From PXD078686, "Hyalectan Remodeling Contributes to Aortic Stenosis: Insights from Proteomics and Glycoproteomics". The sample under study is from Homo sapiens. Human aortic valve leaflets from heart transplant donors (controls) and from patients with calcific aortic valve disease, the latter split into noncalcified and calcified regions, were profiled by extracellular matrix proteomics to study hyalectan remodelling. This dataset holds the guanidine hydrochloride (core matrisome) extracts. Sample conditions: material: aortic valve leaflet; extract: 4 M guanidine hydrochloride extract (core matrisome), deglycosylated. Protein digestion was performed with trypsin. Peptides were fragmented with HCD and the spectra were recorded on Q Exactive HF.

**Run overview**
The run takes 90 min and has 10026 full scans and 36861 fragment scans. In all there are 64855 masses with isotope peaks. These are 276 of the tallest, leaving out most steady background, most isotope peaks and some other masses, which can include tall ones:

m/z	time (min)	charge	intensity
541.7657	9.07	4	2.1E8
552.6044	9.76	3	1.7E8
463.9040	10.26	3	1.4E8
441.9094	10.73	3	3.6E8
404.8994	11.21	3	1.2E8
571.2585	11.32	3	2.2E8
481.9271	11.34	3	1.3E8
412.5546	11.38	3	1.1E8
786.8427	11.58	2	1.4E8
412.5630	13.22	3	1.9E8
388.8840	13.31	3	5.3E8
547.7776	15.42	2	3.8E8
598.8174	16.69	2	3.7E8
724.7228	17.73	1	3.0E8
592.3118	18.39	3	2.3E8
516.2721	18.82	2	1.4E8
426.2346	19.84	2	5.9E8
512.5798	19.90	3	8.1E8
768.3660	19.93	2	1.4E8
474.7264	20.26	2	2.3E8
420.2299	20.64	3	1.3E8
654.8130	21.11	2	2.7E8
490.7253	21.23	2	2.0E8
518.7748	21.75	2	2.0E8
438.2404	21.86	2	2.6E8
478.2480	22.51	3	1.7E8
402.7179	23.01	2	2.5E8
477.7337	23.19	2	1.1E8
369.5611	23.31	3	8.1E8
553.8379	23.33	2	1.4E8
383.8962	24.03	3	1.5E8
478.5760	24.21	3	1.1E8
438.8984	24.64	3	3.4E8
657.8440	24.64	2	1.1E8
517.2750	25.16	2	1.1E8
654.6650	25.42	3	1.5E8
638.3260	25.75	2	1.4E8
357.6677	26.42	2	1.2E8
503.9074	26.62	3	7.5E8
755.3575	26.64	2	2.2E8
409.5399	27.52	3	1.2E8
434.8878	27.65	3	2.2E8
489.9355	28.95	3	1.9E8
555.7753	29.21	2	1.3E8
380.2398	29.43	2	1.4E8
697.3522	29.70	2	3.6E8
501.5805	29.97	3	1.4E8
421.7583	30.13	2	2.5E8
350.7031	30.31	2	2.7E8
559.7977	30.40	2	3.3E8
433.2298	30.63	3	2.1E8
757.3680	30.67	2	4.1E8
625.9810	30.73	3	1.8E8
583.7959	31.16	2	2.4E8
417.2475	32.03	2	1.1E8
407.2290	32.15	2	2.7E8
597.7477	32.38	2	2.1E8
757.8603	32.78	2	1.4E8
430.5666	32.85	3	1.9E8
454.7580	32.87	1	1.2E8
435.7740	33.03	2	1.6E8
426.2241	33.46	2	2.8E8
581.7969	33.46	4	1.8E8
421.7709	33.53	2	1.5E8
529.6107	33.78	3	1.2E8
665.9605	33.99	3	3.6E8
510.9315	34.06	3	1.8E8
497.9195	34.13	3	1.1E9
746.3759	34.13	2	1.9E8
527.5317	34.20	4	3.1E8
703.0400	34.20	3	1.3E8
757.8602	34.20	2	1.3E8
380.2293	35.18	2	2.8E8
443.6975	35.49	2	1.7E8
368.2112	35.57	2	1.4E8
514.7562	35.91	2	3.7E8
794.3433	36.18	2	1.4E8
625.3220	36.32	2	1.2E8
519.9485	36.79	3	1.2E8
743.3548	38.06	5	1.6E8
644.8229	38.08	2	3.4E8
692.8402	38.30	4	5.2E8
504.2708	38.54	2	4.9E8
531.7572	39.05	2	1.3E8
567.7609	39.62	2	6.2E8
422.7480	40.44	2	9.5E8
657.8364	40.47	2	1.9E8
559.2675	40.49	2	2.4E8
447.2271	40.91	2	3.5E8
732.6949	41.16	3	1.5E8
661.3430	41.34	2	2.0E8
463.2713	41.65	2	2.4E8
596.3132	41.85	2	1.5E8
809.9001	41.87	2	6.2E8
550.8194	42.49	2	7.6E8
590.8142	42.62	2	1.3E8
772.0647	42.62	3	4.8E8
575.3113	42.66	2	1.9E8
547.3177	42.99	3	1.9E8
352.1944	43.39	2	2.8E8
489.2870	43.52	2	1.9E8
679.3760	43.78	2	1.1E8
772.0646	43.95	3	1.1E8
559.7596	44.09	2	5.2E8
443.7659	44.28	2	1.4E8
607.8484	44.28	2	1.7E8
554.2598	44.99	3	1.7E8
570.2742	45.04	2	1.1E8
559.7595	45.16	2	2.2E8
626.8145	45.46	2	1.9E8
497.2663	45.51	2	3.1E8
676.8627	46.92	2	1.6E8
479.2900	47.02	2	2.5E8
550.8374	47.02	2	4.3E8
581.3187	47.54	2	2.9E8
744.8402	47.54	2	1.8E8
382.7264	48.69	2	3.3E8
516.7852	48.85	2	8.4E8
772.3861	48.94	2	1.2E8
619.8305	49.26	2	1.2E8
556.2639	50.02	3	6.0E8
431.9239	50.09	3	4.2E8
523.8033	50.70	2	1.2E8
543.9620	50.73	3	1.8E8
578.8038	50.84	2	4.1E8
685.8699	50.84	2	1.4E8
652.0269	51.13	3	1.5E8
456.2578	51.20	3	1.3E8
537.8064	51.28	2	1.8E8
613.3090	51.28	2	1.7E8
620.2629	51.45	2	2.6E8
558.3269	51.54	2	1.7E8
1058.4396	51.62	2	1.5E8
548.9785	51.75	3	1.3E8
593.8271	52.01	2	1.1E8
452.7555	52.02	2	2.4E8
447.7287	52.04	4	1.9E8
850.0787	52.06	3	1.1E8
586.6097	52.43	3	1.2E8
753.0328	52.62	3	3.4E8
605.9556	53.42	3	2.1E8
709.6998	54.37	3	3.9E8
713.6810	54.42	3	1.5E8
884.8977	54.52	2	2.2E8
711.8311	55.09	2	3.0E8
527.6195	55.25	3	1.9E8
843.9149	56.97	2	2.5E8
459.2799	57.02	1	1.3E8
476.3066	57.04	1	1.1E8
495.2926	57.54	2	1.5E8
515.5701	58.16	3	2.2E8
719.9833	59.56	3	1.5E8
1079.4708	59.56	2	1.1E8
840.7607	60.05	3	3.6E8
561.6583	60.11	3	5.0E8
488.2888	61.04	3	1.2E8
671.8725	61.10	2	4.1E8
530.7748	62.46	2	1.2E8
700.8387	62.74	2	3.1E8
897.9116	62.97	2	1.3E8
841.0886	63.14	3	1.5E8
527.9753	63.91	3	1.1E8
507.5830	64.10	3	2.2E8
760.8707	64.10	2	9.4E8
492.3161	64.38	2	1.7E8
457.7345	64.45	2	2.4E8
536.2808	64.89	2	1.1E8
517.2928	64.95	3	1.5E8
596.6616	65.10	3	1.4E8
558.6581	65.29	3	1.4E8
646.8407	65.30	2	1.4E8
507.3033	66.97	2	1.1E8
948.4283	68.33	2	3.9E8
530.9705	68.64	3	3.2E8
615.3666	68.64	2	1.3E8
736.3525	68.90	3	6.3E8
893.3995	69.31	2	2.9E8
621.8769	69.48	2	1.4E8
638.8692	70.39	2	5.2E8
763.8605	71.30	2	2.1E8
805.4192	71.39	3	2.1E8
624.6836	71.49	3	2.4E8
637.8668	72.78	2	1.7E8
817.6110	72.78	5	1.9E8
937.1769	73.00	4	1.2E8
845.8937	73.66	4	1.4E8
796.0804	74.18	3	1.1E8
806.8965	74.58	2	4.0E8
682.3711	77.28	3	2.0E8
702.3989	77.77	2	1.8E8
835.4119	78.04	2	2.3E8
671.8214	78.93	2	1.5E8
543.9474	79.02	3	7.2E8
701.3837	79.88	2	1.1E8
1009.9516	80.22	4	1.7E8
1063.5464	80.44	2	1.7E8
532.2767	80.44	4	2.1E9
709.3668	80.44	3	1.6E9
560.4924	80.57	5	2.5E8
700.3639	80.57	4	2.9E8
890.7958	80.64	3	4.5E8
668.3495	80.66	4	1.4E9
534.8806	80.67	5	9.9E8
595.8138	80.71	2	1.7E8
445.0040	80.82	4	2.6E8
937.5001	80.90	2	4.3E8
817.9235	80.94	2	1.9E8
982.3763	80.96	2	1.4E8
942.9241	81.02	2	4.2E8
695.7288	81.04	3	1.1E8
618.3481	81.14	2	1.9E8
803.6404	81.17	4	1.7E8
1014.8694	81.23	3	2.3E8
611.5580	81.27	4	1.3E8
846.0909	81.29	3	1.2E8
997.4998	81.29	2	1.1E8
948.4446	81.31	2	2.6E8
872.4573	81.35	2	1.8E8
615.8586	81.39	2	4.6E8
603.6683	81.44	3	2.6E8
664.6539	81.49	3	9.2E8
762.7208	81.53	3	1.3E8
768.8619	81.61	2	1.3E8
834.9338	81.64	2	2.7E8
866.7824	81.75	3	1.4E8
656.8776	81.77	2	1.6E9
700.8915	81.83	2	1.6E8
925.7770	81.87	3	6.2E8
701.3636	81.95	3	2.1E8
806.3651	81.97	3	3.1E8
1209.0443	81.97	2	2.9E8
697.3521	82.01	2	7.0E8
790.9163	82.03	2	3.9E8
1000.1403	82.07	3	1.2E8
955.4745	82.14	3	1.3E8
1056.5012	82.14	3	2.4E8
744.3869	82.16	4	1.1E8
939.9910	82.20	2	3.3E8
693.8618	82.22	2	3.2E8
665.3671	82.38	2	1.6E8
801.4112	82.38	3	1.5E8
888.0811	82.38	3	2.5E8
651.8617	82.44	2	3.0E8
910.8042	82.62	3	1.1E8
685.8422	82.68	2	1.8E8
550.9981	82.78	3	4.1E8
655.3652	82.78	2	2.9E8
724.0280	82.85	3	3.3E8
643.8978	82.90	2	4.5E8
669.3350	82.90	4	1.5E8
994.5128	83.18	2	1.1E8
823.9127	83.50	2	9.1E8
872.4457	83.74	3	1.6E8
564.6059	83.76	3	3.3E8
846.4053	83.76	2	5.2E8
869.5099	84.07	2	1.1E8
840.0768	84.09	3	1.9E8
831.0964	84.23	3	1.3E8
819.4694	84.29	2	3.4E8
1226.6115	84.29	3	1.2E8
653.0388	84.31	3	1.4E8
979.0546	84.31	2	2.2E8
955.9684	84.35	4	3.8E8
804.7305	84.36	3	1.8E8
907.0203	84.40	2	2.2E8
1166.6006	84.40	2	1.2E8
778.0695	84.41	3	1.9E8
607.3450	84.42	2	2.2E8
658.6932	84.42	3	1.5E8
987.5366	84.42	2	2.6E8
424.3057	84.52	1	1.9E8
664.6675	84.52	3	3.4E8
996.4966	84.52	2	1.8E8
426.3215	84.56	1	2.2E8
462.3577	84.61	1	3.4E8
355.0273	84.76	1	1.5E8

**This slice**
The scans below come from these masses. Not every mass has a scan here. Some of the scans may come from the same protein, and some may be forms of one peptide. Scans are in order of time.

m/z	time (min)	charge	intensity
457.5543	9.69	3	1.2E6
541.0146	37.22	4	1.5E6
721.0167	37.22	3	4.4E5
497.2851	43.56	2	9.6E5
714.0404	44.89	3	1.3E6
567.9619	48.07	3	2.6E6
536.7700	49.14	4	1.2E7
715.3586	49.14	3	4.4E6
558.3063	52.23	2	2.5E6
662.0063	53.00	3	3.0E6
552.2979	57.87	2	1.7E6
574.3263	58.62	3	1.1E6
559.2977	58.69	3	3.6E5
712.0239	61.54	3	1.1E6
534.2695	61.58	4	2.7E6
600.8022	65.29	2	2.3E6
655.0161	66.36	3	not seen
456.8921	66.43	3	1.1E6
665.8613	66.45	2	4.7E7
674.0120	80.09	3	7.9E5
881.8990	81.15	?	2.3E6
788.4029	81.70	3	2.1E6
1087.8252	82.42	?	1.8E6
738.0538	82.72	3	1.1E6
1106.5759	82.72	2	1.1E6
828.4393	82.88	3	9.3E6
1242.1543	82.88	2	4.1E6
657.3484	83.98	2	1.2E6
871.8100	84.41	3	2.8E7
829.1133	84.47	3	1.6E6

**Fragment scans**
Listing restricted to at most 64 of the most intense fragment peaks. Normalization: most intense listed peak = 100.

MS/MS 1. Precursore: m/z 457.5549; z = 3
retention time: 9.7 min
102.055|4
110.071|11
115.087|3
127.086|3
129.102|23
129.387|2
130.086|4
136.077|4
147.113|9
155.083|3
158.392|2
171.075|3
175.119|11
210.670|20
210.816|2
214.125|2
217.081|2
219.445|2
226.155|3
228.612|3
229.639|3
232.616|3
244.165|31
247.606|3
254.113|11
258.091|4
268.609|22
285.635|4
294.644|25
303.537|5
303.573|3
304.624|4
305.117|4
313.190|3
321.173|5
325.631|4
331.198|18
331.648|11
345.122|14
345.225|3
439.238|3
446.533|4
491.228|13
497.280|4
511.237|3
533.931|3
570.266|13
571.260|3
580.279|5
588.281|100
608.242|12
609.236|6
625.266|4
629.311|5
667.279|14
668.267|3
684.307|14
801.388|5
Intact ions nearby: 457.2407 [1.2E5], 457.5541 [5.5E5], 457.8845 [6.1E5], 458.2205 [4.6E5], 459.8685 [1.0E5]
Labelled peaks:
m/z 147.113: y1+
m/z 244.165: y2+
m/z 331.198: y3+
m/z 491.228: y4+
m/z 588.281: y5+
m/z 294.644: y5++
m/z 801.388: y7+
m/z 580.279: y10++
m/z 570.266: b5+
m/z 285.635: b5++
m/z 684.307: b6+
m/z 129.102: y1-H2O+
m/z 130.086: y1-NH3+
m/z 226.155: y2-H2O+
m/z 313.190: y3-H2O+
m/z 571.260: y5-NH3+
m/z 667.279: b6-NH3+
m/z 258.091: PC[+57.0215] internal
m/z 345.122: PC[+57.0215]S internal
Best candidate: NPSRN[+0.9840]NVPC[+57.0215]SPK (moderate) / NPSRNN[+0.9840]VPC[+57.0215]SPK (very low) / N[+0.9840]PSRNNVPC[+57.0215]SPK (very low)

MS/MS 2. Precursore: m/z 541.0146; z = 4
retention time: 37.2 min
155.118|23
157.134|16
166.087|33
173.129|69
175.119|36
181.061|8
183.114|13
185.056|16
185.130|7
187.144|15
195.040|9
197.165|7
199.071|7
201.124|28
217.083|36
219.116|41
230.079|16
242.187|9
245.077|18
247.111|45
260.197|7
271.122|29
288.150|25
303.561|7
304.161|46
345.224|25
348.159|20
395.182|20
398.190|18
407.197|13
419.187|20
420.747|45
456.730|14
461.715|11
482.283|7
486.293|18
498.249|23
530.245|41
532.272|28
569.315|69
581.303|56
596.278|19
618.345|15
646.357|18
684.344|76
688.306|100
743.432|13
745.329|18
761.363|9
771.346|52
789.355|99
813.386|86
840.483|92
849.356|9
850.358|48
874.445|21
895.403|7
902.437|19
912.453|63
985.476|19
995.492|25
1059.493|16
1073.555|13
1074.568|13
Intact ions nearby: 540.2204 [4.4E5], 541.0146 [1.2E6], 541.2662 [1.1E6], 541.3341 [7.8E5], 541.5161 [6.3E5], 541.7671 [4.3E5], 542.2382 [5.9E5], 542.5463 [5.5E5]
Labelled peaks:
m/z 175.119: y1+
m/z 345.224: y3+
m/z 482.283: y4+
m/z 569.315: y5+
m/z 684.344: y6+
m/z 813.386: y7+
m/z 407.197: y7++
m/z 912.453: y8+
m/z 456.730: y8++
m/z 1059.493: y9+
m/z 530.245: y9++
m/z 288.150: b2+
m/z 688.306: b6+
m/z 789.355: b7+
m/z 395.182: b7++
m/z 902.437: b8+
m/z 398.190: y7-H2O++
m/z 995.492: y9-CH4SO+
m/z 498.249: y9-CH4SO++
m/z 271.122: b2-NH3+
m/z 771.346: b7-H2O+
m/z 985.476: b9-H2O+
m/z 761.363: a7+
m/z 874.445: a8+
m/z 173.129: TV-CO internal
m/z 183.114: TV-H2O internal
m/z 199.071: TD-H2O internal
m/z 201.124: TV internal
m/z 217.083: TD internal
m/z 219.116: VM[+15.9949]-CO internal
m/z 245.077: EN[+0.9840] internal
m/z 247.111: VM[+15.9949] internal
m/z 348.159: TVM[+15.9949] internal
Best candidate: MRPSTDTITVM[+15.9949]VEN[+0.9840]SHGLR (very high)

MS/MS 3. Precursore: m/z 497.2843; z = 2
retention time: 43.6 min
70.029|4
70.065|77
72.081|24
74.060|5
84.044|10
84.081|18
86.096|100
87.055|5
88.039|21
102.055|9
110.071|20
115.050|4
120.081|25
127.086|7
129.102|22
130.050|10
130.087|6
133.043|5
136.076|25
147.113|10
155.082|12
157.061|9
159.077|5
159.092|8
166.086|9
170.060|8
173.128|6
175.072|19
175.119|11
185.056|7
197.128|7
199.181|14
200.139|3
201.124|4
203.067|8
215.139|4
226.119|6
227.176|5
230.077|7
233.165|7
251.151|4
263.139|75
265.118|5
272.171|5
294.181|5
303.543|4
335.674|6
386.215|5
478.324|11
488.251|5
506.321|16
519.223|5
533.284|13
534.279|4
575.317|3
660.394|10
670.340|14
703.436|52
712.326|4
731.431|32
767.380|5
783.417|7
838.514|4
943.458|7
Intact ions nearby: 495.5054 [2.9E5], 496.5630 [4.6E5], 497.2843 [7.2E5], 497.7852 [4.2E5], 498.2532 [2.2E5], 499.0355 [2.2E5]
Labelled peaks:
m/z 166.086: y1+
m/z 263.139: y2+
m/z 488.251: y5+
m/z 506.321: b4+
m/z 660.394: b6+
m/z 731.431: b7+
m/z 478.324: a4+
m/z 703.436: a7+
m/z 127.086: PG-CO internal
m/z 155.082: PG internal
m/z 197.128: VP internal
m/z 226.119: PGA internal
m/z 251.151: HL internal
m/z 70.065: imm(P)
m/z 72.081: imm(V)
m/z 86.096: imm(L/I)
m/z 110.071: imm(H)
m/z 120.081: imm(F)
Best candidate: RHLVPGAPF (high)

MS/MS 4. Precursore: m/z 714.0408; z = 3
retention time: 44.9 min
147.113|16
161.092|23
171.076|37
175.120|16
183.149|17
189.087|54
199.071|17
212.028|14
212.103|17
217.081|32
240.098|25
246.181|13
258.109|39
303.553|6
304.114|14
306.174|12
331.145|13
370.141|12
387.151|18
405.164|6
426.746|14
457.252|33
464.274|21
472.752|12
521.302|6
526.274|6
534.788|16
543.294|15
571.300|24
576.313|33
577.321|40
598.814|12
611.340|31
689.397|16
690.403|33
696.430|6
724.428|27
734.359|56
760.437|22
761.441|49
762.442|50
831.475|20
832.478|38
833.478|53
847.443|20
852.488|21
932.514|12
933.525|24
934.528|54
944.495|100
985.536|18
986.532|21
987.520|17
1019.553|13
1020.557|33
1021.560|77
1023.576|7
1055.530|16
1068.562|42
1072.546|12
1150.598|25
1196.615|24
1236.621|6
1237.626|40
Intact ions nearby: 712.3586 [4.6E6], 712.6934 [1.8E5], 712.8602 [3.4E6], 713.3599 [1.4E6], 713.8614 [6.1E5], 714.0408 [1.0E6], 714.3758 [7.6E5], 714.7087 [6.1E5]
Labelled peaks:
m/z 175.120: y1+
m/z 457.252: y4+
m/z 571.300: y5+
m/z 734.359: y6+
m/z 847.443: y7+
m/z 944.495: y8+
m/z 472.752: y8++
m/z 1072.546: y9+
m/z 464.274: b4+
m/z 611.340: b5+
m/z 306.174: b5++
m/z 724.428: b6+
m/z 852.488: b7+
m/z 426.746: b7++
m/z 1068.562: b9+
m/z 534.788: b9++
m/z 1196.615: b10+
m/z 598.814: b10++
m/z 1055.530: y9-NH3+
m/z 526.274: b9-NH3++
m/z 696.430: a6+
Best candidate: RGHLFLQTDQPIYNPGQR (very high)

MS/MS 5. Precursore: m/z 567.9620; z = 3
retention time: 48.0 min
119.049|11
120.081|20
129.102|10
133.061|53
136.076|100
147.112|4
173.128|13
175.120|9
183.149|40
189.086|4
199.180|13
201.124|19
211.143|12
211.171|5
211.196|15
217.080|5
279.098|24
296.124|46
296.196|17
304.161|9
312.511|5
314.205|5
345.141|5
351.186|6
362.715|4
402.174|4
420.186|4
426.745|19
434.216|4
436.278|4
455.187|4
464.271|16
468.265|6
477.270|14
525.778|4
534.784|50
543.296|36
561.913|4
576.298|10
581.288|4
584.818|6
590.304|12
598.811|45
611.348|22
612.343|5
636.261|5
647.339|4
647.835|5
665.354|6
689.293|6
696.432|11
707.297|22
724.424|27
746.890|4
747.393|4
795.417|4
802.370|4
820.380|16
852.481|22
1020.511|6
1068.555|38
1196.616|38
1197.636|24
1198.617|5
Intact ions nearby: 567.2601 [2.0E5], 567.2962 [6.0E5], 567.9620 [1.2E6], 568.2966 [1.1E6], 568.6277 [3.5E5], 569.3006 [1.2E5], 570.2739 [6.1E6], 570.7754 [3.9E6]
Against scan 4, this peptide measures about 438.24 Da lighter. Shared peaks include that scan's b5+, b6+, b7+, b7++, b9+, b9++, b10+ and b10++. Shifted by that mass: that scan's y5+ to 133.061 (y1+ here), y6+ to 296.124 (y2+ here).
Labelled peaks:
m/z 133.061: y1+
m/z 296.124: y2+
m/z 351.186: b3+
m/z 464.271: b4+
m/z 611.348: b5+
m/z 724.424: b6+
m/z 362.715: b6++
m/z 852.481: b7+
m/z 426.745: b7++
m/z 477.270: b8++
m/z 1068.555: b9+
m/z 534.784: b9++
m/z 1196.616: b10+
m/z 598.811: b10++
m/z 647.339: b11++
m/z 279.098: y2-NH3+
m/z 468.265: b8-H2O++
m/z 525.778: b9-H2O++
m/z 590.304: b10-NH3++
m/z 436.278: a4+
m/z 696.432: a6+
m/z 183.149: PI-CO internal
m/z 189.086: TD-CO internal
m/z 211.143: PI internal
m/z 217.080: TD internal
m/z 345.141: QTD internal
m/z 120.081: imm(F)
m/z 136.076: imm(Y)
m/z 647.835: b11++ isotope
Best candidate: RGHLFLQTDQPIYN (very high)

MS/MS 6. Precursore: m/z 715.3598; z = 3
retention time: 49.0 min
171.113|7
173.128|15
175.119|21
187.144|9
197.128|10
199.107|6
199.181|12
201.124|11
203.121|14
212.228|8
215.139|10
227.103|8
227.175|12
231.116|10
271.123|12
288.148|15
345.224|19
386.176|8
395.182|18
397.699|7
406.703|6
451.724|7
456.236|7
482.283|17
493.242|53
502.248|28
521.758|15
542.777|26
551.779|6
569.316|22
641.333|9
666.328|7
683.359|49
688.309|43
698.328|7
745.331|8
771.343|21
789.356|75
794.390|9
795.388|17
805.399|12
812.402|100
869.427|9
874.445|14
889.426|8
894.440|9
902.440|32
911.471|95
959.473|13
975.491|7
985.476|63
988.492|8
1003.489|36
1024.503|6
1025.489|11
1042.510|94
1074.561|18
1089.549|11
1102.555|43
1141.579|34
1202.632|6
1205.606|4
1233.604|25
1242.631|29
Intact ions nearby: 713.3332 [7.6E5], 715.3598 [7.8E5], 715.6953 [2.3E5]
Against scan 2, this peptide measures about 16.97 Da lighter. Shared peaks include that scan's b6+, b7+, b7++, b8+, y1+, y3+, y4+ and y5+. Moved by the same mass, divided by the ion's charge: that scan's y9+ to 1042.510, y9++ to 521.758.
Labelled peaks:
m/z 175.119: y1+
m/z 345.224: y3+
m/z 482.283: y4+
m/z 569.316: y5+
m/z 683.359: y6+
m/z 812.402: y7+
m/z 406.703: y7++
m/z 911.471: y8+
m/z 456.236: y8++
m/z 1042.510: y9+
m/z 521.758: y9++
m/z 1141.579: y10+
m/z 1242.631: y11+
m/z 288.148: b2+
m/z 688.309: b6+
m/z 789.356: b7+
m/z 395.182: b7++
m/z 902.440: b8+
m/z 451.724: b8++
m/z 1003.489: b9+
m/z 502.248: b9++
m/z 1102.555: b10+
m/z 551.779: b10++
m/z 1233.604: b11+
m/z 985.476: b18++
m/z 666.328: y6-NH3+
m/z 794.390: y7-H2O+
m/z 397.699: y7-H2O++
m/z 894.440: y8-NH3+
m/z 1024.503: y9-H2O+
m/z 1025.489: y9-NH3+
m/z 271.123: b2-NH3+
m/z 771.343: b7-H2O+
m/z 386.176: b7-H2O++
m/z 493.242: b9-H2O++
m/z 542.777: b10-H2O++
m/z 874.445: a8+
m/z 975.491: a9+
m/z 1074.561: a10+
m/z 1205.606: a11+
m/z 171.113: GL internal
m/z 173.128: TV-CO internal
m/z 187.144: TI-CO internal
m/z 197.128: TI-H2O internal
m/z 201.124: TV internal
m/z 203.121: VM-CO internal
m/z 215.139: TI internal
m/z 231.116: VM internal
Best candidate: MRPSTDTITVMVENSHGLR (very high)

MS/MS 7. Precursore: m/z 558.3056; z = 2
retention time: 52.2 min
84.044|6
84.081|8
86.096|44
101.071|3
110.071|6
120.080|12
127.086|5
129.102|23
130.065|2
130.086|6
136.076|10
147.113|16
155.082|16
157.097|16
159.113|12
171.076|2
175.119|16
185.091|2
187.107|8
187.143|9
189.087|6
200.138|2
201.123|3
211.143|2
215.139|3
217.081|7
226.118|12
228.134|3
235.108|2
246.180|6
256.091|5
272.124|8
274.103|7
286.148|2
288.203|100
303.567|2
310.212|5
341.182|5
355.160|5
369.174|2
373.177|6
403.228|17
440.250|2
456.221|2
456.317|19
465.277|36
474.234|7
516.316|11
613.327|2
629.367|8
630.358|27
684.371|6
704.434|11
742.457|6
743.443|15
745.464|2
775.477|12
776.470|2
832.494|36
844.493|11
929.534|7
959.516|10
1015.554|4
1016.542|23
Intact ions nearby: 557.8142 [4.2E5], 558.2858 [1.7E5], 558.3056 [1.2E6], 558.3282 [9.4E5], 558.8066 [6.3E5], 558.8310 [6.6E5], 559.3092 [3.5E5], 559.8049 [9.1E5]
Labelled peaks:
m/z 175.119: y1+
m/z 288.203: y2+
m/z 403.228: y3+
m/z 516.316: y4+
m/z 630.358: y5+
m/z 743.443: y6+
m/z 844.493: y7+
m/z 959.516: y8+
m/z 1016.542: y9+
m/z 157.097: b2+
m/z 272.124: b3+
m/z 373.177: b4+
m/z 613.327: y5-NH3+
m/z 355.160: b4-H2O+
m/z 129.102: a2+
m/z 187.143: TL-CO internal
m/z 189.087: DT-CO internal
m/z 200.138: LN-CO internal
m/z 215.139: TL internal
m/z 217.081: DT internal
m/z 228.134: LN internal
m/z 256.091: GDT-H2O internal
m/z 274.103: GDT internal
m/z 86.096: imm(L/I)
Best candidate: VGDTLNLN[+0.9840]LR (very high)

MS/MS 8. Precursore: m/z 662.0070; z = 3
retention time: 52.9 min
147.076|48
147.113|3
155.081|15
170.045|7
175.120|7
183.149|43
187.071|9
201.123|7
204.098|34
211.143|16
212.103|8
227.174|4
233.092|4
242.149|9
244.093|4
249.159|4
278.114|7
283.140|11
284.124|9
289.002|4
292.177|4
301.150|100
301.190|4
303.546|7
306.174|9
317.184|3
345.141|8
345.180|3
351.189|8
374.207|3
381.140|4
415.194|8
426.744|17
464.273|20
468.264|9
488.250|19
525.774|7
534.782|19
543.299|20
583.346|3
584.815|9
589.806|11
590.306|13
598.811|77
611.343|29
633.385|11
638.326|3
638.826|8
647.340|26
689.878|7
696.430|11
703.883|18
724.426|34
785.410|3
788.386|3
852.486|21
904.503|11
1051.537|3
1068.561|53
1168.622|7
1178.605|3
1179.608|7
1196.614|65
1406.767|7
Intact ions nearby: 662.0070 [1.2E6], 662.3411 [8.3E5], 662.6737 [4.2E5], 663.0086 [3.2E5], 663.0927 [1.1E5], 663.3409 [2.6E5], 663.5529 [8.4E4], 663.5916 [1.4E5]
Relative to scan 4, the neutral mass is about 156.10 Da lighter. Shared peaks include that scan's b5++, b6+, b7+, b7++, b9+, b9++, b10+ and b10++. Moved by the same mass: that scan's y4+ to 301.150 (y3+ here), y5+ to 415.194 (y4+ here), y8+ to 788.386 (y7+ here).
Labelled peaks:
m/z 147.076: y1+
m/z 204.098: y2+
m/z 301.150: y3+
m/z 415.194: y4+
m/z 788.386: y7+
m/z 351.189: b3+
m/z 464.273: b4+
m/z 611.343: b5+
m/z 306.174: b5++
m/z 724.426: b6+
m/z 852.486: b7+
m/z 426.744: b7++
m/z 1068.561: b9+
m/z 534.782: b9++
m/z 1196.614: b10+
m/z 598.811: b10++
m/z 647.340: b11++
m/z 1406.767: b12+
m/z 703.883: b12++
m/z 785.410: b13++
m/z 187.071: y2-NH3+
m/z 283.140: y3-H2O+
m/z 284.124: y3-NH3+
m/z 468.264: b8-H2O++
m/z 1051.537: b9-NH3+
m/z 525.774: b9-H2O++
m/z 1178.605: b10-H2O+
m/z 589.806: b10-H2O++
m/z 590.306: b10-NH3++
m/z 638.326: b11-H2O++
m/z 638.826: b11-NH3++
m/z 583.346: a5+
m/z 696.430: a6+
m/z 1168.622: a10+
m/z 155.081: PG internal
m/z 183.149: PI-CO internal
m/z 211.143: PI internal
m/z 212.103: NP internal
m/z 242.149: LQ internal
m/z 244.093: DQ internal
m/z 278.114: YN internal
m/z 345.141: QTD internal
m/z 374.207: PIY internal
m/z 488.250: PIYN internal
Best candidate: RGHLFLQTDQPIYNPGQ (very high)

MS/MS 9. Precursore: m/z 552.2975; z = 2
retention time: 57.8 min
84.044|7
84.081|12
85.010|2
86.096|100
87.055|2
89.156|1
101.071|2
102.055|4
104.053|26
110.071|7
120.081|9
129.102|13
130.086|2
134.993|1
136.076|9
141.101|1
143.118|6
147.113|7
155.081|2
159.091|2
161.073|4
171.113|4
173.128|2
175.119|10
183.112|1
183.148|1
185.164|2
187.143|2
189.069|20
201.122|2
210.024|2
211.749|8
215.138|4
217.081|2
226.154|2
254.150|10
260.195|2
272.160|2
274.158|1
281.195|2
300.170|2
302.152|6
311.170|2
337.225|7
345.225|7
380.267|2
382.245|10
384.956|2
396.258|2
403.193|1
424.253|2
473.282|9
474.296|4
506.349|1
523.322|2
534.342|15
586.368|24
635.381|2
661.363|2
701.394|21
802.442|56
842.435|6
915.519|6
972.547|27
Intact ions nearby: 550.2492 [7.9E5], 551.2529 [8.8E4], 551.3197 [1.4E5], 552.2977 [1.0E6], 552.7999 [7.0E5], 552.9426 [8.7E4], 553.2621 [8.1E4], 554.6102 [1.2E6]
Labelled peaks:
m/z 175.119: y1+
m/z 345.225: y3+
m/z 473.282: y4+
m/z 586.368: y5+
m/z 701.394: y6+
m/z 802.442: y7+
m/z 915.519: y8+
m/z 972.547: y9+
m/z 189.069: b2+
m/z 302.152: b3+
m/z 161.073: a2+
m/z 274.158: a3+
m/z 143.118: GI-CO internal
m/z 171.113: GI internal
m/z 187.143: IT-CO internal
m/z 215.138: IT internal
m/z 217.081: TD internal
m/z 254.150: GIT-H2O internal
m/z 272.160: GIT internal
m/z 84.044: imm(Q-NH3)
m/z 86.096: imm(L/I)
m/z 101.071: imm(Q)
m/z 104.053: imm(M)
Best candidate: MGITDLQGLR (very high)

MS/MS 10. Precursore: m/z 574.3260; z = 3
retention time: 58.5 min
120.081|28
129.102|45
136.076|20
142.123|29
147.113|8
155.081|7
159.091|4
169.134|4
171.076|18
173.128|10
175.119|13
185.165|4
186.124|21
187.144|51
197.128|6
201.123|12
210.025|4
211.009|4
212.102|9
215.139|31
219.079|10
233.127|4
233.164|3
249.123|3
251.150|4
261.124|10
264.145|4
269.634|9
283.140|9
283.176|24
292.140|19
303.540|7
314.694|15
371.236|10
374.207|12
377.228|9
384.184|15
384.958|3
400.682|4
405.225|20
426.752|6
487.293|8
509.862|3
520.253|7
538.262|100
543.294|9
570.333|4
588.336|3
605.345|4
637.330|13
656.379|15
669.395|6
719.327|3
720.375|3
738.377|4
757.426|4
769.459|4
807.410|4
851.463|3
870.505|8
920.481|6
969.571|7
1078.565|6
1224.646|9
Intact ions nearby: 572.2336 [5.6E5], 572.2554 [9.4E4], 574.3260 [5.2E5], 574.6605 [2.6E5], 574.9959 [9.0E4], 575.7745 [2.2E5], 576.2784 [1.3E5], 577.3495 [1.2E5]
Labelled peaks:
m/z 384.184: y3+
m/z 538.262: y5+
m/z 269.634: y5++
m/z 637.330: y6+
m/z 738.377: y7+
m/z 851.463: y8+
m/z 215.139: b2+
m/z 757.426: b7+
m/z 870.505: b8+
m/z 669.395: b13++
m/z 212.102: y4-H2O++
m/z 520.253: y5-H2O+
m/z 197.128: b2-H2O+
m/z 426.752: b8-H2O++
m/z 187.144: a2+
m/z 155.081: PG internal
m/z 173.128: TV-CO internal
m/z 186.124: GK internal
m/z 201.123: TV internal
m/z 233.127: PY-CO internal
m/z 251.150: HL internal
m/z 261.124: PY internal
m/z 283.176: PGK internal
m/z 292.140: PGH internal
m/z 374.207: PYI internal
m/z 405.225: PGHL internal
m/z 487.293: PYIL internal
m/z 543.294: PGKPY internal
m/z 588.336: PYILT internal
m/z 656.379: PGKPYI internal
m/z 136.076: imm(Y)
Best candidate: ITPGKPYILTVPGHLD (very high)

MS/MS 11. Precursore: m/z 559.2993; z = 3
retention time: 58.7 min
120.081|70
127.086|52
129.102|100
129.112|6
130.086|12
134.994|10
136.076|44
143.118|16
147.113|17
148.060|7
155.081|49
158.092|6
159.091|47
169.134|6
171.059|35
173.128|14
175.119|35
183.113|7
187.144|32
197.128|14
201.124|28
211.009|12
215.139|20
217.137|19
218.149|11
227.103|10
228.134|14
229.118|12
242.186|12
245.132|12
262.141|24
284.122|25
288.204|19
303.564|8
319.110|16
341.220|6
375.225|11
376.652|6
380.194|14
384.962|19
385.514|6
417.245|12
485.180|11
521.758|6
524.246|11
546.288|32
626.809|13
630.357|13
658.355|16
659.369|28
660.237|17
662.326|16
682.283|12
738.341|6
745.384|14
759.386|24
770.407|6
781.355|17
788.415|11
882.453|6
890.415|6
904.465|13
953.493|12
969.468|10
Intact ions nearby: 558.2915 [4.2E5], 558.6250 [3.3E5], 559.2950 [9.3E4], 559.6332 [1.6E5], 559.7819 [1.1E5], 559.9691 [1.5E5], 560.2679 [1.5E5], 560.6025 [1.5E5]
Labelled peaks:
m/z 262.141: y2+
m/z 375.225: y3+
m/z 658.355: y5+
m/z 745.384: y6+
m/z 882.453: y7+
m/z 953.493: y8+
m/z 155.081: b2+
m/z 284.122: b3+
m/z 127.086: a2+
m/z 341.220: VQL internal
m/z 159.091: imm(W)
Best candidate: GPEVQLVAHSPWLKD (very high)

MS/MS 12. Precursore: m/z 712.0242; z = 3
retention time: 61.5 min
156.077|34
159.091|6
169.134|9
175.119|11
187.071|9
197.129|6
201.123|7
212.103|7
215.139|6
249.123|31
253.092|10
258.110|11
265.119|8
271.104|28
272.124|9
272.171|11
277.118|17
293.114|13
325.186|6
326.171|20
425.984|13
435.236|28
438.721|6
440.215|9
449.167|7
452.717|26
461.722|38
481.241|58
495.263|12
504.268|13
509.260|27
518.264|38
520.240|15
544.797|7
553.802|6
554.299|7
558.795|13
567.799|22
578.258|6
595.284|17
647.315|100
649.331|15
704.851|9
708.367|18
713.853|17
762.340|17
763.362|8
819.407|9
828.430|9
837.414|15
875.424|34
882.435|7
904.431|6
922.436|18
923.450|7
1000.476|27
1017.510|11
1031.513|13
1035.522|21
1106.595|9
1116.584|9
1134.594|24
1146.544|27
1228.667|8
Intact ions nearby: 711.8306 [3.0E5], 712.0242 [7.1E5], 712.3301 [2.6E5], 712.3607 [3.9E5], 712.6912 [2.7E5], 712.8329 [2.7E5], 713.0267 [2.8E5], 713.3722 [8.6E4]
Labelled peaks:
m/z 156.077: y1+
m/z 271.104: y2+
m/z 481.241: y4+
m/z 595.284: y5+
m/z 708.367: y6+
m/z 837.414: y7+
m/z 1000.476: y8+
m/z 882.435: y14++
m/z 187.071: b2+
m/z 258.110: b3+
m/z 922.436: b8+
m/z 461.722: b8++
m/z 1035.522: b9+
m/z 518.264: b9++
m/z 1134.594: b10+
m/z 567.799: b10++
m/z 649.331: b11++
m/z 713.853: b12++
m/z 253.092: y2-H2O+
m/z 578.258: y5-NH3+
m/z 819.407: y7-H2O+
m/z 904.431: b8-H2O+
m/z 452.717: b8-H2O++
m/z 1017.510: b9-H2O+
m/z 509.260: b9-H2O++
m/z 1116.584: b10-H2O+
m/z 558.795: b10-H2O++
m/z 704.851: b12-H2O++
m/z 1106.595: a10+
m/z 212.103: NP internal
m/z 265.119: YE-CO internal
m/z 293.114: YE internal
m/z 325.186: LNP internal
m/z 326.171: PLD internal
m/z 440.215: NPLD internal
m/z 520.240: YELN internal
Best candidate: EGAIHREELVYELNPLDH (very high)

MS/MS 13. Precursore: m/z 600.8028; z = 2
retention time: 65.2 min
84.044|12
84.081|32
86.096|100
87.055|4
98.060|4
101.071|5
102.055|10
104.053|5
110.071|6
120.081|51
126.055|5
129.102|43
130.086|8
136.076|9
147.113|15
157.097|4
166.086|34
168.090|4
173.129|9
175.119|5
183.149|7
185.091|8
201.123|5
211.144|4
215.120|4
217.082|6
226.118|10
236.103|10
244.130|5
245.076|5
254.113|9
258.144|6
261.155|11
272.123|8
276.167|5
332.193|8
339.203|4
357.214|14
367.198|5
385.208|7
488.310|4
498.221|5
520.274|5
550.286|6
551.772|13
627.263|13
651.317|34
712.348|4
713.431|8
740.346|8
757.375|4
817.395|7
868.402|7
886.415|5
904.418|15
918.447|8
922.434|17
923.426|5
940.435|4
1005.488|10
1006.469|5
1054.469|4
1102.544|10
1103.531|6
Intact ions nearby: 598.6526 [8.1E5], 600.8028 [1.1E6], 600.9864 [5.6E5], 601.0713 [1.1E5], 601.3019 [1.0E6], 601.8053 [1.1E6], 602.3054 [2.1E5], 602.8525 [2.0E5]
Labelled peaks:
m/z 166.086: y1+
m/z 550.286: y5+
m/z 258.144: b2+
m/z 357.214: b3+
m/z 520.274: b4+
m/z 651.317: b5+
m/z 922.434: b8+
m/z 339.203: b3-H2O+
m/z 817.395: b7-H2O+
m/z 904.418: b8-H2O+
m/z 157.097: PS-CO internal
m/z 173.129: SI-CO internal
m/z 185.091: PS internal
m/z 201.123: SI internal
m/z 254.113: PSS-H2O internal
m/z 272.123: PSS internal
m/z 385.208: PSSI internal
m/z 84.044: imm(E-H2O)
m/z 84.081: imm(K-NH3)
m/z 86.096: imm(L/I)
m/z 102.055: imm(E)
m/z 104.053: imm(M)
m/z 120.081: imm(F)
m/z 136.076: imm(Y)
Best candidate: KEVYMPSSIF (very high)

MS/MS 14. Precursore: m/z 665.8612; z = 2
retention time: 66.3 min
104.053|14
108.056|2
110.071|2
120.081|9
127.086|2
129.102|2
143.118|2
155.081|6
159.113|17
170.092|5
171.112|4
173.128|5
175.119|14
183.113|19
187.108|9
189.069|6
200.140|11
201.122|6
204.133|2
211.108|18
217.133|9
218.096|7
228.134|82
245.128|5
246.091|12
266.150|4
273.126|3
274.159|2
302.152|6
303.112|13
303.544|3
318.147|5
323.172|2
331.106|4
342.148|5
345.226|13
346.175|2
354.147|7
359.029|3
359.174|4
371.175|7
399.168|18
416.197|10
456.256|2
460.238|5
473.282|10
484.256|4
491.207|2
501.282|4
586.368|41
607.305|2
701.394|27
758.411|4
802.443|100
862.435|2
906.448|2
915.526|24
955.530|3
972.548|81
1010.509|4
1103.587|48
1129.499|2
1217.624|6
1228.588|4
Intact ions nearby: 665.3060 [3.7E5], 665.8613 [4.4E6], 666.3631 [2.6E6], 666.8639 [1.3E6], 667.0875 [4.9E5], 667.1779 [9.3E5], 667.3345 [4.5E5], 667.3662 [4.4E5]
Relative to scan 9, the neutral mass is about 227.13 Da heavier. Recurring here: that scan's y1+, y3+, y4+, y5+, y6+, y7+, y8+ and y9+. Shifted by that mass: that scan's b2+ to 416.197 (b4+ here).
Labelled peaks:
m/z 175.119: y1+
m/z 345.226: y3+
m/z 473.282: y4+
m/z 586.368: y5+
m/z 701.394: y6+
m/z 802.443: y7+
m/z 915.526: y8+
m/z 972.548: y9+
m/z 1103.587: y10+
m/z 1217.624: y11+
m/z 228.134: b2+
m/z 359.174: b3+
m/z 416.197: b4+
m/z 456.256: y4-NH3+
m/z 955.530: y9-NH3+
m/z 211.108: b2-NH3+
m/z 342.148: b3-NH3+
m/z 399.168: b4-NH3+
m/z 200.140: a2+
m/z 143.118: GI-CO internal
m/z 171.112: GI internal
m/z 189.069: MG internal
m/z 218.096: NM-CO internal
m/z 246.091: NM internal
m/z 302.152: MGI internal
m/z 303.112: NMG internal
m/z 104.053: imm(M)
Best candidate: LNMGITDLQGLR (very high)

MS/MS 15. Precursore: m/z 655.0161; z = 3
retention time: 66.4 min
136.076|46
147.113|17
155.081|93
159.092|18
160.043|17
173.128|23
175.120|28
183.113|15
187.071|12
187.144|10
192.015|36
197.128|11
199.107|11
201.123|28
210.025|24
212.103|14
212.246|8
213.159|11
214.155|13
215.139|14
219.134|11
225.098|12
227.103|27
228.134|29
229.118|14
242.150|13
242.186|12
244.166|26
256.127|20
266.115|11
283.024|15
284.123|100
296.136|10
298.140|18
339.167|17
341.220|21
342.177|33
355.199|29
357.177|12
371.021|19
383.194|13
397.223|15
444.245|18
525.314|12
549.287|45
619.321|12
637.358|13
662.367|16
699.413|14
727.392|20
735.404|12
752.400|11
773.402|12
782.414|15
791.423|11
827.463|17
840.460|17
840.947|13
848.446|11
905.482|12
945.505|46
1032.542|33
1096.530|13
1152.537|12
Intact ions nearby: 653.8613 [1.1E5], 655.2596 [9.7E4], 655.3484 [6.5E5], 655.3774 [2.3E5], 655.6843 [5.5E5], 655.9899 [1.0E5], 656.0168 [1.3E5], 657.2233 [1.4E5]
Relative to scan 11, this peptide measures about 287.15 Da heavier. Shared peaks include that scan's b2+ and b3+. Moved by the same mass: that scan's y2+ to 549.287 (y5+ here), y3+ to 662.367 (y6+ here), y5+ to 945.505 (y8+ here), y6+ to 1032.542 (y9+ here).
Labelled peaks:
m/z 219.134: y2+
m/z 549.287: y5+
m/z 662.367: y6+
m/z 848.446: y7+
m/z 945.505: y8+
m/z 1032.542: y9+
m/z 840.460: y15++
m/z 155.081: b2+
m/z 284.123: b3+
m/z 383.194: b4+
m/z 201.123: y2-H2O+
m/z 782.414: y14-NH3++
m/z 266.115: b3-H2O+
m/z 256.127: a3+
m/z 355.199: a4+
m/z 296.136: AHS internal
m/z 339.167: EVQ-H2O internal
m/z 341.220: VQL internal
m/z 357.177: EVQ internal
m/z 397.223: PWL internal
m/z 444.245: LKDS internal
m/z 525.314: PWLK internal
m/z 159.092: imm(W)
Best candidate: GPEVQLVAHSPWLKDSLS (very high)

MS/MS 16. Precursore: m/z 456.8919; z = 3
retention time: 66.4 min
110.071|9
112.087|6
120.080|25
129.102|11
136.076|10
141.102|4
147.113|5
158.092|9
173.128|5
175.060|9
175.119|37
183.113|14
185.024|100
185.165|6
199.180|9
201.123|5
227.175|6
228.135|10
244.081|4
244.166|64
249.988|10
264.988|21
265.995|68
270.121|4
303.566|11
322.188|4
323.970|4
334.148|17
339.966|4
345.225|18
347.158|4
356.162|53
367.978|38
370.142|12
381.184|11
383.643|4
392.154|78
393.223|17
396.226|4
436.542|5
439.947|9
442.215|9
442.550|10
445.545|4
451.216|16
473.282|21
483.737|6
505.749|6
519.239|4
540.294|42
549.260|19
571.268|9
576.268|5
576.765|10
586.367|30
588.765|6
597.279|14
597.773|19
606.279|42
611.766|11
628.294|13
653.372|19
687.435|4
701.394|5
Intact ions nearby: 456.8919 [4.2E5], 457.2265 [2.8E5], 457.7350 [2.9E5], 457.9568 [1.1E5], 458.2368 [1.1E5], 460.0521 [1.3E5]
Relative to scan 14, the neutral mass is about 37.95 Da heavier. Recurring here: scan 14's b2+, y1+, y3+, y4+ and y5+.
Labelled peaks:
m/z 175.119: y1+
m/z 345.225: y3+
m/z 473.282: y4+
m/z 586.367: y5+
m/z 505.749: y9++
m/z 571.268: y10++
m/z 381.184: y10+++
m/z 628.294: y11++
m/z 228.135: b2+
m/z 158.092: y1-NH3+
m/z 451.216: prec-NH3+++
m/z 112.087: imm(R-NH3)
Best candidate: LNMGITDLQGLR with a calcium ion in place of two protons (+37.947 Da) (unlocalised) (high)

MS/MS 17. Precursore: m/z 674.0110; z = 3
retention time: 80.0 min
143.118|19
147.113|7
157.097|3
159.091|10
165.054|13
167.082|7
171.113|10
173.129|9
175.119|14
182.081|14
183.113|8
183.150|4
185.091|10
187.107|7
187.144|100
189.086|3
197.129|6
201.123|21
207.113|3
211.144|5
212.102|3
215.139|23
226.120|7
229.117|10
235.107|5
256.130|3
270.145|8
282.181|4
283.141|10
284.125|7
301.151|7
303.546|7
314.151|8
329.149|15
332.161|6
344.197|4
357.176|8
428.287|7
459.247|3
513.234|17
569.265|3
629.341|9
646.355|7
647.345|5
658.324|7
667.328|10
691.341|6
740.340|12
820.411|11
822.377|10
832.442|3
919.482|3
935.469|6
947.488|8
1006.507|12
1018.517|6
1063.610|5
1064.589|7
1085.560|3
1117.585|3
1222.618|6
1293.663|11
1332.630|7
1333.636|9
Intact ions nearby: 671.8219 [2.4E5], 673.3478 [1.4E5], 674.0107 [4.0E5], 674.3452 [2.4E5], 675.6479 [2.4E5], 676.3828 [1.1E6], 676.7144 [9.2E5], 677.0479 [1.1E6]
Labelled peaks:
m/z 182.081: y1+
m/z 329.149: y2+
m/z 513.234: y4+
m/z 1332.630: y11+
m/z 215.139: b2+
m/z 197.129: b2-H2O+
m/z 187.144: a2+
m/z 256.130: APS internal
m/z 282.181: LAP internal
m/z 314.151: PSF-H2O internal
m/z 332.161: PSF internal
m/z 459.247: HHLA internal
m/z 1333.636: y11+ isotope
Best candidate: TLTSVSVFVDHHLAPSFY (high)

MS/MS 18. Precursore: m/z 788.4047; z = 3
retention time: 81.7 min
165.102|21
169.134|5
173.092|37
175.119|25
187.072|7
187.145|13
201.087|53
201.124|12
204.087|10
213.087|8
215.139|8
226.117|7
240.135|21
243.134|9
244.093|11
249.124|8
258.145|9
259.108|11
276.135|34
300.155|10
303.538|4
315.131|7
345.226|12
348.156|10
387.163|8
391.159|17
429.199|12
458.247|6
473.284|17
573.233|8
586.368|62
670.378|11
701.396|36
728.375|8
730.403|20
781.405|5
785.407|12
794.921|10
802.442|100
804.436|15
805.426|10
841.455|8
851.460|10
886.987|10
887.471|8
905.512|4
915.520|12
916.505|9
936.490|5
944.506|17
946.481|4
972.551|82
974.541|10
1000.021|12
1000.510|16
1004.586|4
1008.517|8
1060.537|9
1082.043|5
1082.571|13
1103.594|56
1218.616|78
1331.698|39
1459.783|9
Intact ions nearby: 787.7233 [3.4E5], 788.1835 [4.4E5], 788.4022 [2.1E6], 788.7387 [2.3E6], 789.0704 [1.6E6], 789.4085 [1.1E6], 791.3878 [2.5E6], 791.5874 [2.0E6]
Against scan 14, the neutral mass is about 1032.48 Da heavier. Shared peaks include that scan's y3+, y4+, y5+, y6+, y7+, y8+, y9+ and y10+.
Labelled peaks:
m/z 175.119: y1+
m/z 345.226: y3+
m/z 473.284: y4+
m/z 586.368: y5+
m/z 701.396: y6+
m/z 802.442: y7+
m/z 915.520: y8+
m/z 972.551: y9+
m/z 1103.594: y10+
m/z 1218.616: y11+
m/z 1331.698: y12+
m/z 1459.783: y13+
m/z 730.403: y13++
m/z 794.921: y14++
m/z 851.460: y15++
m/z 886.987: y16++
m/z 944.506: y17++
m/z 1008.517: y18++
m/z 201.087: b2+
m/z 348.156: b3+
m/z 785.407: y7-NH3+
m/z 1000.021: y18-NH3++
m/z 573.233: b5-H2O+
m/z 173.092: a2+
m/z 187.072: DA internal
m/z 187.145: IT-CO internal
m/z 215.139: IT internal
m/z 240.135: EK-H2O internal
m/z 243.134: LE internal
m/z 244.093: QD internal
m/z 258.145: EK internal
m/z 276.135: FQ internal
m/z 300.155: DAL internal
m/z 315.131: QDA internal
m/z 391.159: FQD internal
m/z 429.199: DALE internal
Best candidate: AEFQDALEKLN[+0.9840]MGITDLQGLR (very high)

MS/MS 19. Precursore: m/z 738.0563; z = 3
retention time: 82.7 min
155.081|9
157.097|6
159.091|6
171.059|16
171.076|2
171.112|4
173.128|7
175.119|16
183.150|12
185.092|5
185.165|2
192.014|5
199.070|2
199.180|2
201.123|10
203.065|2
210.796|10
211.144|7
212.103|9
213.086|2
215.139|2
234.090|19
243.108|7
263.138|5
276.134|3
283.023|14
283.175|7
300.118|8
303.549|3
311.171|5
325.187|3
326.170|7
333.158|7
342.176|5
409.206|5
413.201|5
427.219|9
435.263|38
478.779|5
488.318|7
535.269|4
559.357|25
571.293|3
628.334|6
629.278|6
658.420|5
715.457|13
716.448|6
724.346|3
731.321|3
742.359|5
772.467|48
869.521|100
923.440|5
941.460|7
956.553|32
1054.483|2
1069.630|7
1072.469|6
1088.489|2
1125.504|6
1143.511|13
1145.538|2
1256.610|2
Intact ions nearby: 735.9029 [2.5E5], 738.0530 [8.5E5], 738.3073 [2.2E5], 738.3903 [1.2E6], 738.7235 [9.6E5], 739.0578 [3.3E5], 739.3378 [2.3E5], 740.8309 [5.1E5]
Labelled peaks:
m/z 175.119: y1+
m/z 488.318: y4+
m/z 559.357: y5+
m/z 658.420: y6+
m/z 772.467: y8+
m/z 869.521: y9+
m/z 435.263: y9++
m/z 956.553: y10+
m/z 478.779: y10++
m/z 1069.630: y11+
m/z 203.065: b2+
m/z 300.118: b3+
m/z 413.201: b4+
m/z 629.278: b6+
m/z 742.359: b7+
m/z 1072.469: b11+
m/z 1143.511: b12+
m/z 1256.610: b13+
m/z 724.346: b7-H2O+
m/z 1125.504: b12-H2O+
m/z 155.081: PG internal
m/z 157.097: GV internal
m/z 171.112: LG internal
m/z 173.128: LS-CO internal
m/z 183.150: PL-CO internal
m/z 185.092: SP internal
m/z 201.123: LS internal
m/z 211.144: PL internal
m/z 212.103: PGG internal
m/z 213.086: DP internal
m/z 215.139: TL internal
m/z 311.171: PGGV internal
m/z 326.170: DPL internal
m/z 427.219: PLDT internal
Best candidate: SDPLDTLGSEGALSPGGVASLLR (very high)

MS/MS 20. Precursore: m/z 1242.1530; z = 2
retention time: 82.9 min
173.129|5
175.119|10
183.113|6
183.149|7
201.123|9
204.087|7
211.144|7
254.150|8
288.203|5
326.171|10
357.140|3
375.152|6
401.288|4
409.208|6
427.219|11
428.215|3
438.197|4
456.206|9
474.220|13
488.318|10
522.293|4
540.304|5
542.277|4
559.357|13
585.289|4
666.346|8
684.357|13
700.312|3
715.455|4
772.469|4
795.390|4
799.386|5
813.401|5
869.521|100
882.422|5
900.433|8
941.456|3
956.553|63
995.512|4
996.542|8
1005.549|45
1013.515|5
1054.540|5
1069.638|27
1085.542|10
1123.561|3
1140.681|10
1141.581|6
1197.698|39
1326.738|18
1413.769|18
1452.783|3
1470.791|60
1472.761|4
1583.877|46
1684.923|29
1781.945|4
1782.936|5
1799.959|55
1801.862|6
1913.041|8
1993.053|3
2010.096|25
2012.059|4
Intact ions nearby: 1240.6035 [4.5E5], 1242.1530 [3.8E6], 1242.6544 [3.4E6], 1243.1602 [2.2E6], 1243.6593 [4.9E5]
Relative to scan 19, the neutral mass is about 271.14 Da heavier. Shared peaks include that scan's y1+, y4+, y5+, y8+, y9+, y10+ and y11+. Shifted by that mass: that scan's b2+ to 474.220 (b5+ here), b4+ to 684.357 (b7+ here), b6+ to 900.433 (b9+ here), b7+ to 1013.515 (b10+ here).
Labelled peaks:
m/z 175.119: y1+
m/z 288.203: y2+
m/z 401.288: y3+
m/z 488.318: y4+
m/z 559.357: y5+
m/z 772.469: y8+
m/z 869.521: y9+
m/z 956.553: y10+
m/z 1069.638: y11+
m/z 1140.681: y12+
m/z 1197.698: y13+
m/z 1326.738: y14+
m/z 1413.769: y15+
m/z 1470.791: y16+
m/z 1583.877: y17+
m/z 1684.923: y18+
m/z 1799.959: y19+
m/z 1913.041: y20+
m/z 2010.096: y21+
m/z 1005.549: y21++
m/z 201.123: b2+
m/z 474.220: b5+
m/z 684.357: b7+
m/z 799.386: b8+
m/z 900.433: b9+
m/z 1013.515: b10+
m/z 1452.783: y16-H2O+
m/z 1781.945: y19-H2O+
m/z 1782.936: y19-NH3+
m/z 1993.053: y21-NH3+
m/z 996.542: y21-H2O++
m/z 1054.540: y22-NH3++
m/z 183.113: b2-H2O+
m/z 254.150: b3-H2O+
m/z 456.206: b5-H2O+
m/z 666.346: b7-H2O+
m/z 882.422: b9-H2O+
m/z 995.512: b10-H2O+
m/z 173.129: a2+
m/z 183.149: PL-CO internal
m/z 211.144: PL internal
m/z 326.171: DPL internal
m/z 375.152: TASD internal
m/z 427.219: PLDT internal
m/z 540.304: PLDTL internal
Best candidate: VTASDPLDTLGSEGALSPGGVASLLR (very high)

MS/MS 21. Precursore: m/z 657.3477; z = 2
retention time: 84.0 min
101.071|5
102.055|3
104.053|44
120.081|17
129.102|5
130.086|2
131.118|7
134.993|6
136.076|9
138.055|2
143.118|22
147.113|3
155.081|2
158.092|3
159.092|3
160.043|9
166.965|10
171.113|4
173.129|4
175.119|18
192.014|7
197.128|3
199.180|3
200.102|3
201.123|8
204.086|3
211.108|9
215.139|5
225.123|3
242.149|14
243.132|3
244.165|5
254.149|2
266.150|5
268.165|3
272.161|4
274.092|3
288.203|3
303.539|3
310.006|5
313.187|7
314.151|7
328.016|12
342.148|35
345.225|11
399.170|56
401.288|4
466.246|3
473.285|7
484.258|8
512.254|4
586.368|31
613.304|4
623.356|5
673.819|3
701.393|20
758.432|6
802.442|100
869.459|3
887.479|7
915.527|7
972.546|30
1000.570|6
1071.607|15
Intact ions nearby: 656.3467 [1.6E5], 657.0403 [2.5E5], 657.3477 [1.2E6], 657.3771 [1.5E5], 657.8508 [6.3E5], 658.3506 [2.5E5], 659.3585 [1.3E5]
Relative to scan 14, the neutral mass is about 17.03 Da lighter. Shared peaks include that scan's y1+, y3+, y4+, y5+, y6+, y7+, y8+ and y9+. Shifted by that mass: scan 14's b2+ to 211.108, b3+ to 342.148, b4+ to 399.170.
Labelled peaks:
m/z 175.119: y1+
m/z 288.203: y2+
m/z 345.225: y3+
m/z 473.285: y4+
m/z 586.368: y5+
m/z 701.393: y6+
m/z 802.442: y7+
m/z 915.527: y8+
m/z 972.546: y9+
m/z 211.108: b2+
m/z 342.148: b3+
m/z 399.170: b4+
m/z 512.254: b5+
m/z 613.304: b6+
m/z 158.092: y1-NH3+
m/z 314.151: a3+
m/z 484.258: a5+
m/z 143.118: GI-CO internal
m/z 171.113: GI internal
m/z 197.128: IT-H2O internal
m/z 215.139: IT internal
m/z 242.149: LQ internal
m/z 254.149: GIT-H2O internal
m/z 272.161: GIT internal
m/z 101.071: imm(Q)
m/z 104.053: imm(M)
Best candidate: LN[-17.0265]MGITDLQGLR (moderate)

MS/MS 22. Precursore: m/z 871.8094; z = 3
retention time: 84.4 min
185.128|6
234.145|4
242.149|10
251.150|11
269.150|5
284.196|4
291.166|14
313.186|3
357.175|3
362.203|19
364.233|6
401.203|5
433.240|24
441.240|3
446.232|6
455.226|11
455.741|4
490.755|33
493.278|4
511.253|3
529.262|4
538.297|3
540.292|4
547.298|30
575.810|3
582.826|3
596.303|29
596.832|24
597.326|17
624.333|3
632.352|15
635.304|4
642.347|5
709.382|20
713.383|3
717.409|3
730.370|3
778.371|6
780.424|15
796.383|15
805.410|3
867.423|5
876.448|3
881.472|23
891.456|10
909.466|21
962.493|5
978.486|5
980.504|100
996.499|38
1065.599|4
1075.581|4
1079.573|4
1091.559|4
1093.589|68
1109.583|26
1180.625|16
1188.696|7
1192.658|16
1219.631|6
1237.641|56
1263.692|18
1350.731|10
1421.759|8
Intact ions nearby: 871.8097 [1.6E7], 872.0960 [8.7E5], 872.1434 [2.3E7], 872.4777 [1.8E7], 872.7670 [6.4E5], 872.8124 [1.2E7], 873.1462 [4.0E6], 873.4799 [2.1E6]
Labelled peaks:
m/z 234.145: y2+
m/z 291.166: y3+
m/z 362.203: y4+
m/z 433.240: y5+
m/z 596.303: y6+
m/z 709.382: y7+
m/z 780.424: y8+
m/z 881.472: y9+
m/z 441.240: y9++
m/z 996.499: y10+
m/z 1109.583: y11+
m/z 1180.625: y12+
m/z 1237.641: y13+
m/z 1350.731: y14+
m/z 1421.759: y15+
m/z 251.150: b2+
m/z 364.233: b3+
m/z 493.278: b4+
m/z 796.383: b7+
m/z 909.466: b8+
m/z 980.504: b9+
m/z 490.755: b9++
m/z 1093.589: b10+
m/z 547.298: b10++
m/z 1192.658: b11+
m/z 596.832: b11++
m/z 1263.692: b12+
m/z 632.352: b12++
m/z 717.409: b14++
m/z 978.486: y10-H2O+
m/z 1219.631: y13-H2O+
m/z 778.371: b7-H2O+
m/z 891.456: b8-H2O+
m/z 446.232: b8-H2O++
m/z 962.493: b9-H2O+
m/z 1075.581: b10-H2O+
m/z 538.297: b10-H2O++
m/z 1065.599: a10+
m/z 185.128: LA internal
m/z 242.149: ALG internal
m/z 284.196: ALV internal
m/z 313.186: ALGA internal
m/z 357.175: GALD internal
m/z 401.203: ALDT internal
Best candidate: LHLETDSLALVALGALDTALYAAGSK (very high)

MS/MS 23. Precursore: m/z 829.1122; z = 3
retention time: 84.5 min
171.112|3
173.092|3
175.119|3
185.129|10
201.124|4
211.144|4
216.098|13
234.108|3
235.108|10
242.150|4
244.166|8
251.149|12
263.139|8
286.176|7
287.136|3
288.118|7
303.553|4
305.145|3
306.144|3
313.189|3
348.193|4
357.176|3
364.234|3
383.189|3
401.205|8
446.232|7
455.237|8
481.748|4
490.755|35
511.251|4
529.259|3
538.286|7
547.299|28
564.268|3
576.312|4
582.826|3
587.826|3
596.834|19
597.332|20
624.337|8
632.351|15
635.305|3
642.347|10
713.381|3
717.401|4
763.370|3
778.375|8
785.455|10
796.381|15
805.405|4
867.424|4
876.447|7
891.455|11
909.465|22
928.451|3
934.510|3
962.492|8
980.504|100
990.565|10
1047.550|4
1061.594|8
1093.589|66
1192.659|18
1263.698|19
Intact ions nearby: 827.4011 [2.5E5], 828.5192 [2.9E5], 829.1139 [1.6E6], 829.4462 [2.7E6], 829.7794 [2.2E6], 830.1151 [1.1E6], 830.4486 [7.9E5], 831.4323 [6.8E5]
Against scan 22, this peptide measures about 128.09 Da lighter. Recurring here: scan 22's b9++, b10+, b10++, b11+, b11++, b12+, b12++ and b14++. Shifted by that mass: that scan's y4+ to 234.108 (y3+ here), y5+ to 305.145 (y4+ here).
Labelled peaks:
m/z 234.108: y3+
m/z 305.145: y4+
m/z 251.149: b2+
m/z 364.234: b3+
m/z 796.381: b7+
m/z 909.465: b8+
m/z 455.237: b8++
m/z 980.504: b9+
m/z 490.755: b9++
m/z 1093.589: b10+
m/z 547.299: b10++
m/z 1192.659: b11+
m/z 596.834: b11++
m/z 1263.698: b12+
m/z 632.351: b12++
m/z 717.401: b14++
m/z 216.098: y3-H2O+
m/z 287.136: y4-H2O+
m/z 576.312: b5-H2O+
m/z 778.375: b7-H2O+
m/z 891.455: b8-H2O+
m/z 446.232: b8-H2O++
m/z 962.492: b9-H2O+
m/z 481.748: b9-H2O++
m/z 538.286: b10-H2O++
m/z 587.826: b11-H2O++
m/z 171.112: VA internal
m/z 173.092: TA internal
m/z 185.129: LA internal
m/z 201.124: SL internal
m/z 235.108: YA internal
m/z 242.150: ALG internal
m/z 286.176: TAL internal
m/z 288.118: DTA internal
m/z 306.144: YAA internal
m/z 313.189: ALGA internal
m/z 348.193: ALY internal
m/z 357.176: GALD internal
m/z 401.205: ALDT internal
m/z 597.332: b11++ isotope
Best candidate: LHLETDSLALVALGALDTALYAAGS (high)

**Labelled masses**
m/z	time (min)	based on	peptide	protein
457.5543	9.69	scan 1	NPSRN[+0.9840]NVPC[+57.0215]SPK (site uncertain)	C4A (or a close relative)
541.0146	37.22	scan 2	MRPSTDTITVM[+15.9949]VEN[+0.9840]SHGLR	C4A (or a close relative)
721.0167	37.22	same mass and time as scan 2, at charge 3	MRPSTDTITVM[+15.9949]VEN[+0.9840]SHGLR	C4A (or a close relative)
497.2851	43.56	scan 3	RHLVPGAPF	C4A (or a close relative)
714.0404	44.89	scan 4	RGHLFLQTDQPIYNPGQR	C4A (or a close relative)
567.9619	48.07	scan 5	RGHLFLQTDQPIYN	C4A (or a close relative)
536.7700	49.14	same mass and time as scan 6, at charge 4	MRPSTDTITVMVENSHGLR	C4A (or a close relative)
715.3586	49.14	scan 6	MRPSTDTITVMVENSHGLR	C4A (or a close relative)
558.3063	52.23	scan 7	VGDTLNLN[+0.9840]LR	C4A (or a close relative)
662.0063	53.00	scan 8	RGHLFLQTDQPIYNPGQ	C4A (or a close relative)
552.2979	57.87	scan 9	MGITDLQGLR	C4A (or a close relative)
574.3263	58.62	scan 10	ITPGKPYILTVPGHLD	C4A (or a close relative)
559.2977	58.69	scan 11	GPEVQLVAHSPWLKD	C4A (or a close relative)
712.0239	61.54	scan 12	EGAIHREELVYELNPLDH	C4A (or a close relative)
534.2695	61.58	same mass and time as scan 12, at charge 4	EGAIHREELVYELNPLDH	C4A (or a close relative)
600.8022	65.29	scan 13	KEVYMPSSIF	C4A (or a close relative)
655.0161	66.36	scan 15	GPEVQLVAHSPWLKDSLS	C4A (or a close relative)
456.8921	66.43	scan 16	LNMGITDLQGLR + a calcium ion in place of two protons (+37.947 Da) (site open)	C4A (or a close relative)
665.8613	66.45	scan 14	LNMGITDLQGLR	C4A (or a close relative)
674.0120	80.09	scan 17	TLTSVSVFVDHHLAPSFY	C4A (or a close relative)
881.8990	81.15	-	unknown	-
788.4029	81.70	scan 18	AEFQDALEKLN[+0.9840]MGITDLQGLR	C4A (or a close relative)
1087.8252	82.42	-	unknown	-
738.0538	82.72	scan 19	SDPLDTLGSEGALSPGGVASLLR	C4A (or a close relative)
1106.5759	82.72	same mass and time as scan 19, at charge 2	SDPLDTLGSEGALSPGGVASLLR	C4A (or a close relative)
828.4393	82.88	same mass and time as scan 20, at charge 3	VTASDPLDTLGSEGALSPGGVASLLR	C4A (or a close relative)
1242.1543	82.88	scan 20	VTASDPLDTLGSEGALSPGGVASLLR	C4A (or a close relative)
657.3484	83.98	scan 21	LN[-17.0265]MGITDLQGLR (uncertain)	C4A (or a close relative), if the peptide is right
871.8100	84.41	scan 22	LHLETDSLALVALGALDTALYAAGSK	C4A (or a close relative)
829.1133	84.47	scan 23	LHLETDSLALVALGALDTALYAAGS	C4A (or a close relative)

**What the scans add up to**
- Scans 1, 2, 3, 4, 5, 6, 7, 8, 9, 10, 11, 12, 13, 14, 15, 16, 17, 18, 19, 20, 22 and 23: 20 peptides of Complement C4-A (C4A, P0C0L4). These scans cover residues 60-71, 105-122, 138-155, 167-185, 189-198, 245-260, 317-337, 376-384, 485-494, 525-542, 589-614, 936-953 and 980-1005 of its 1744 residues. Each could also come from a close relative. Scan 21 may belong here too.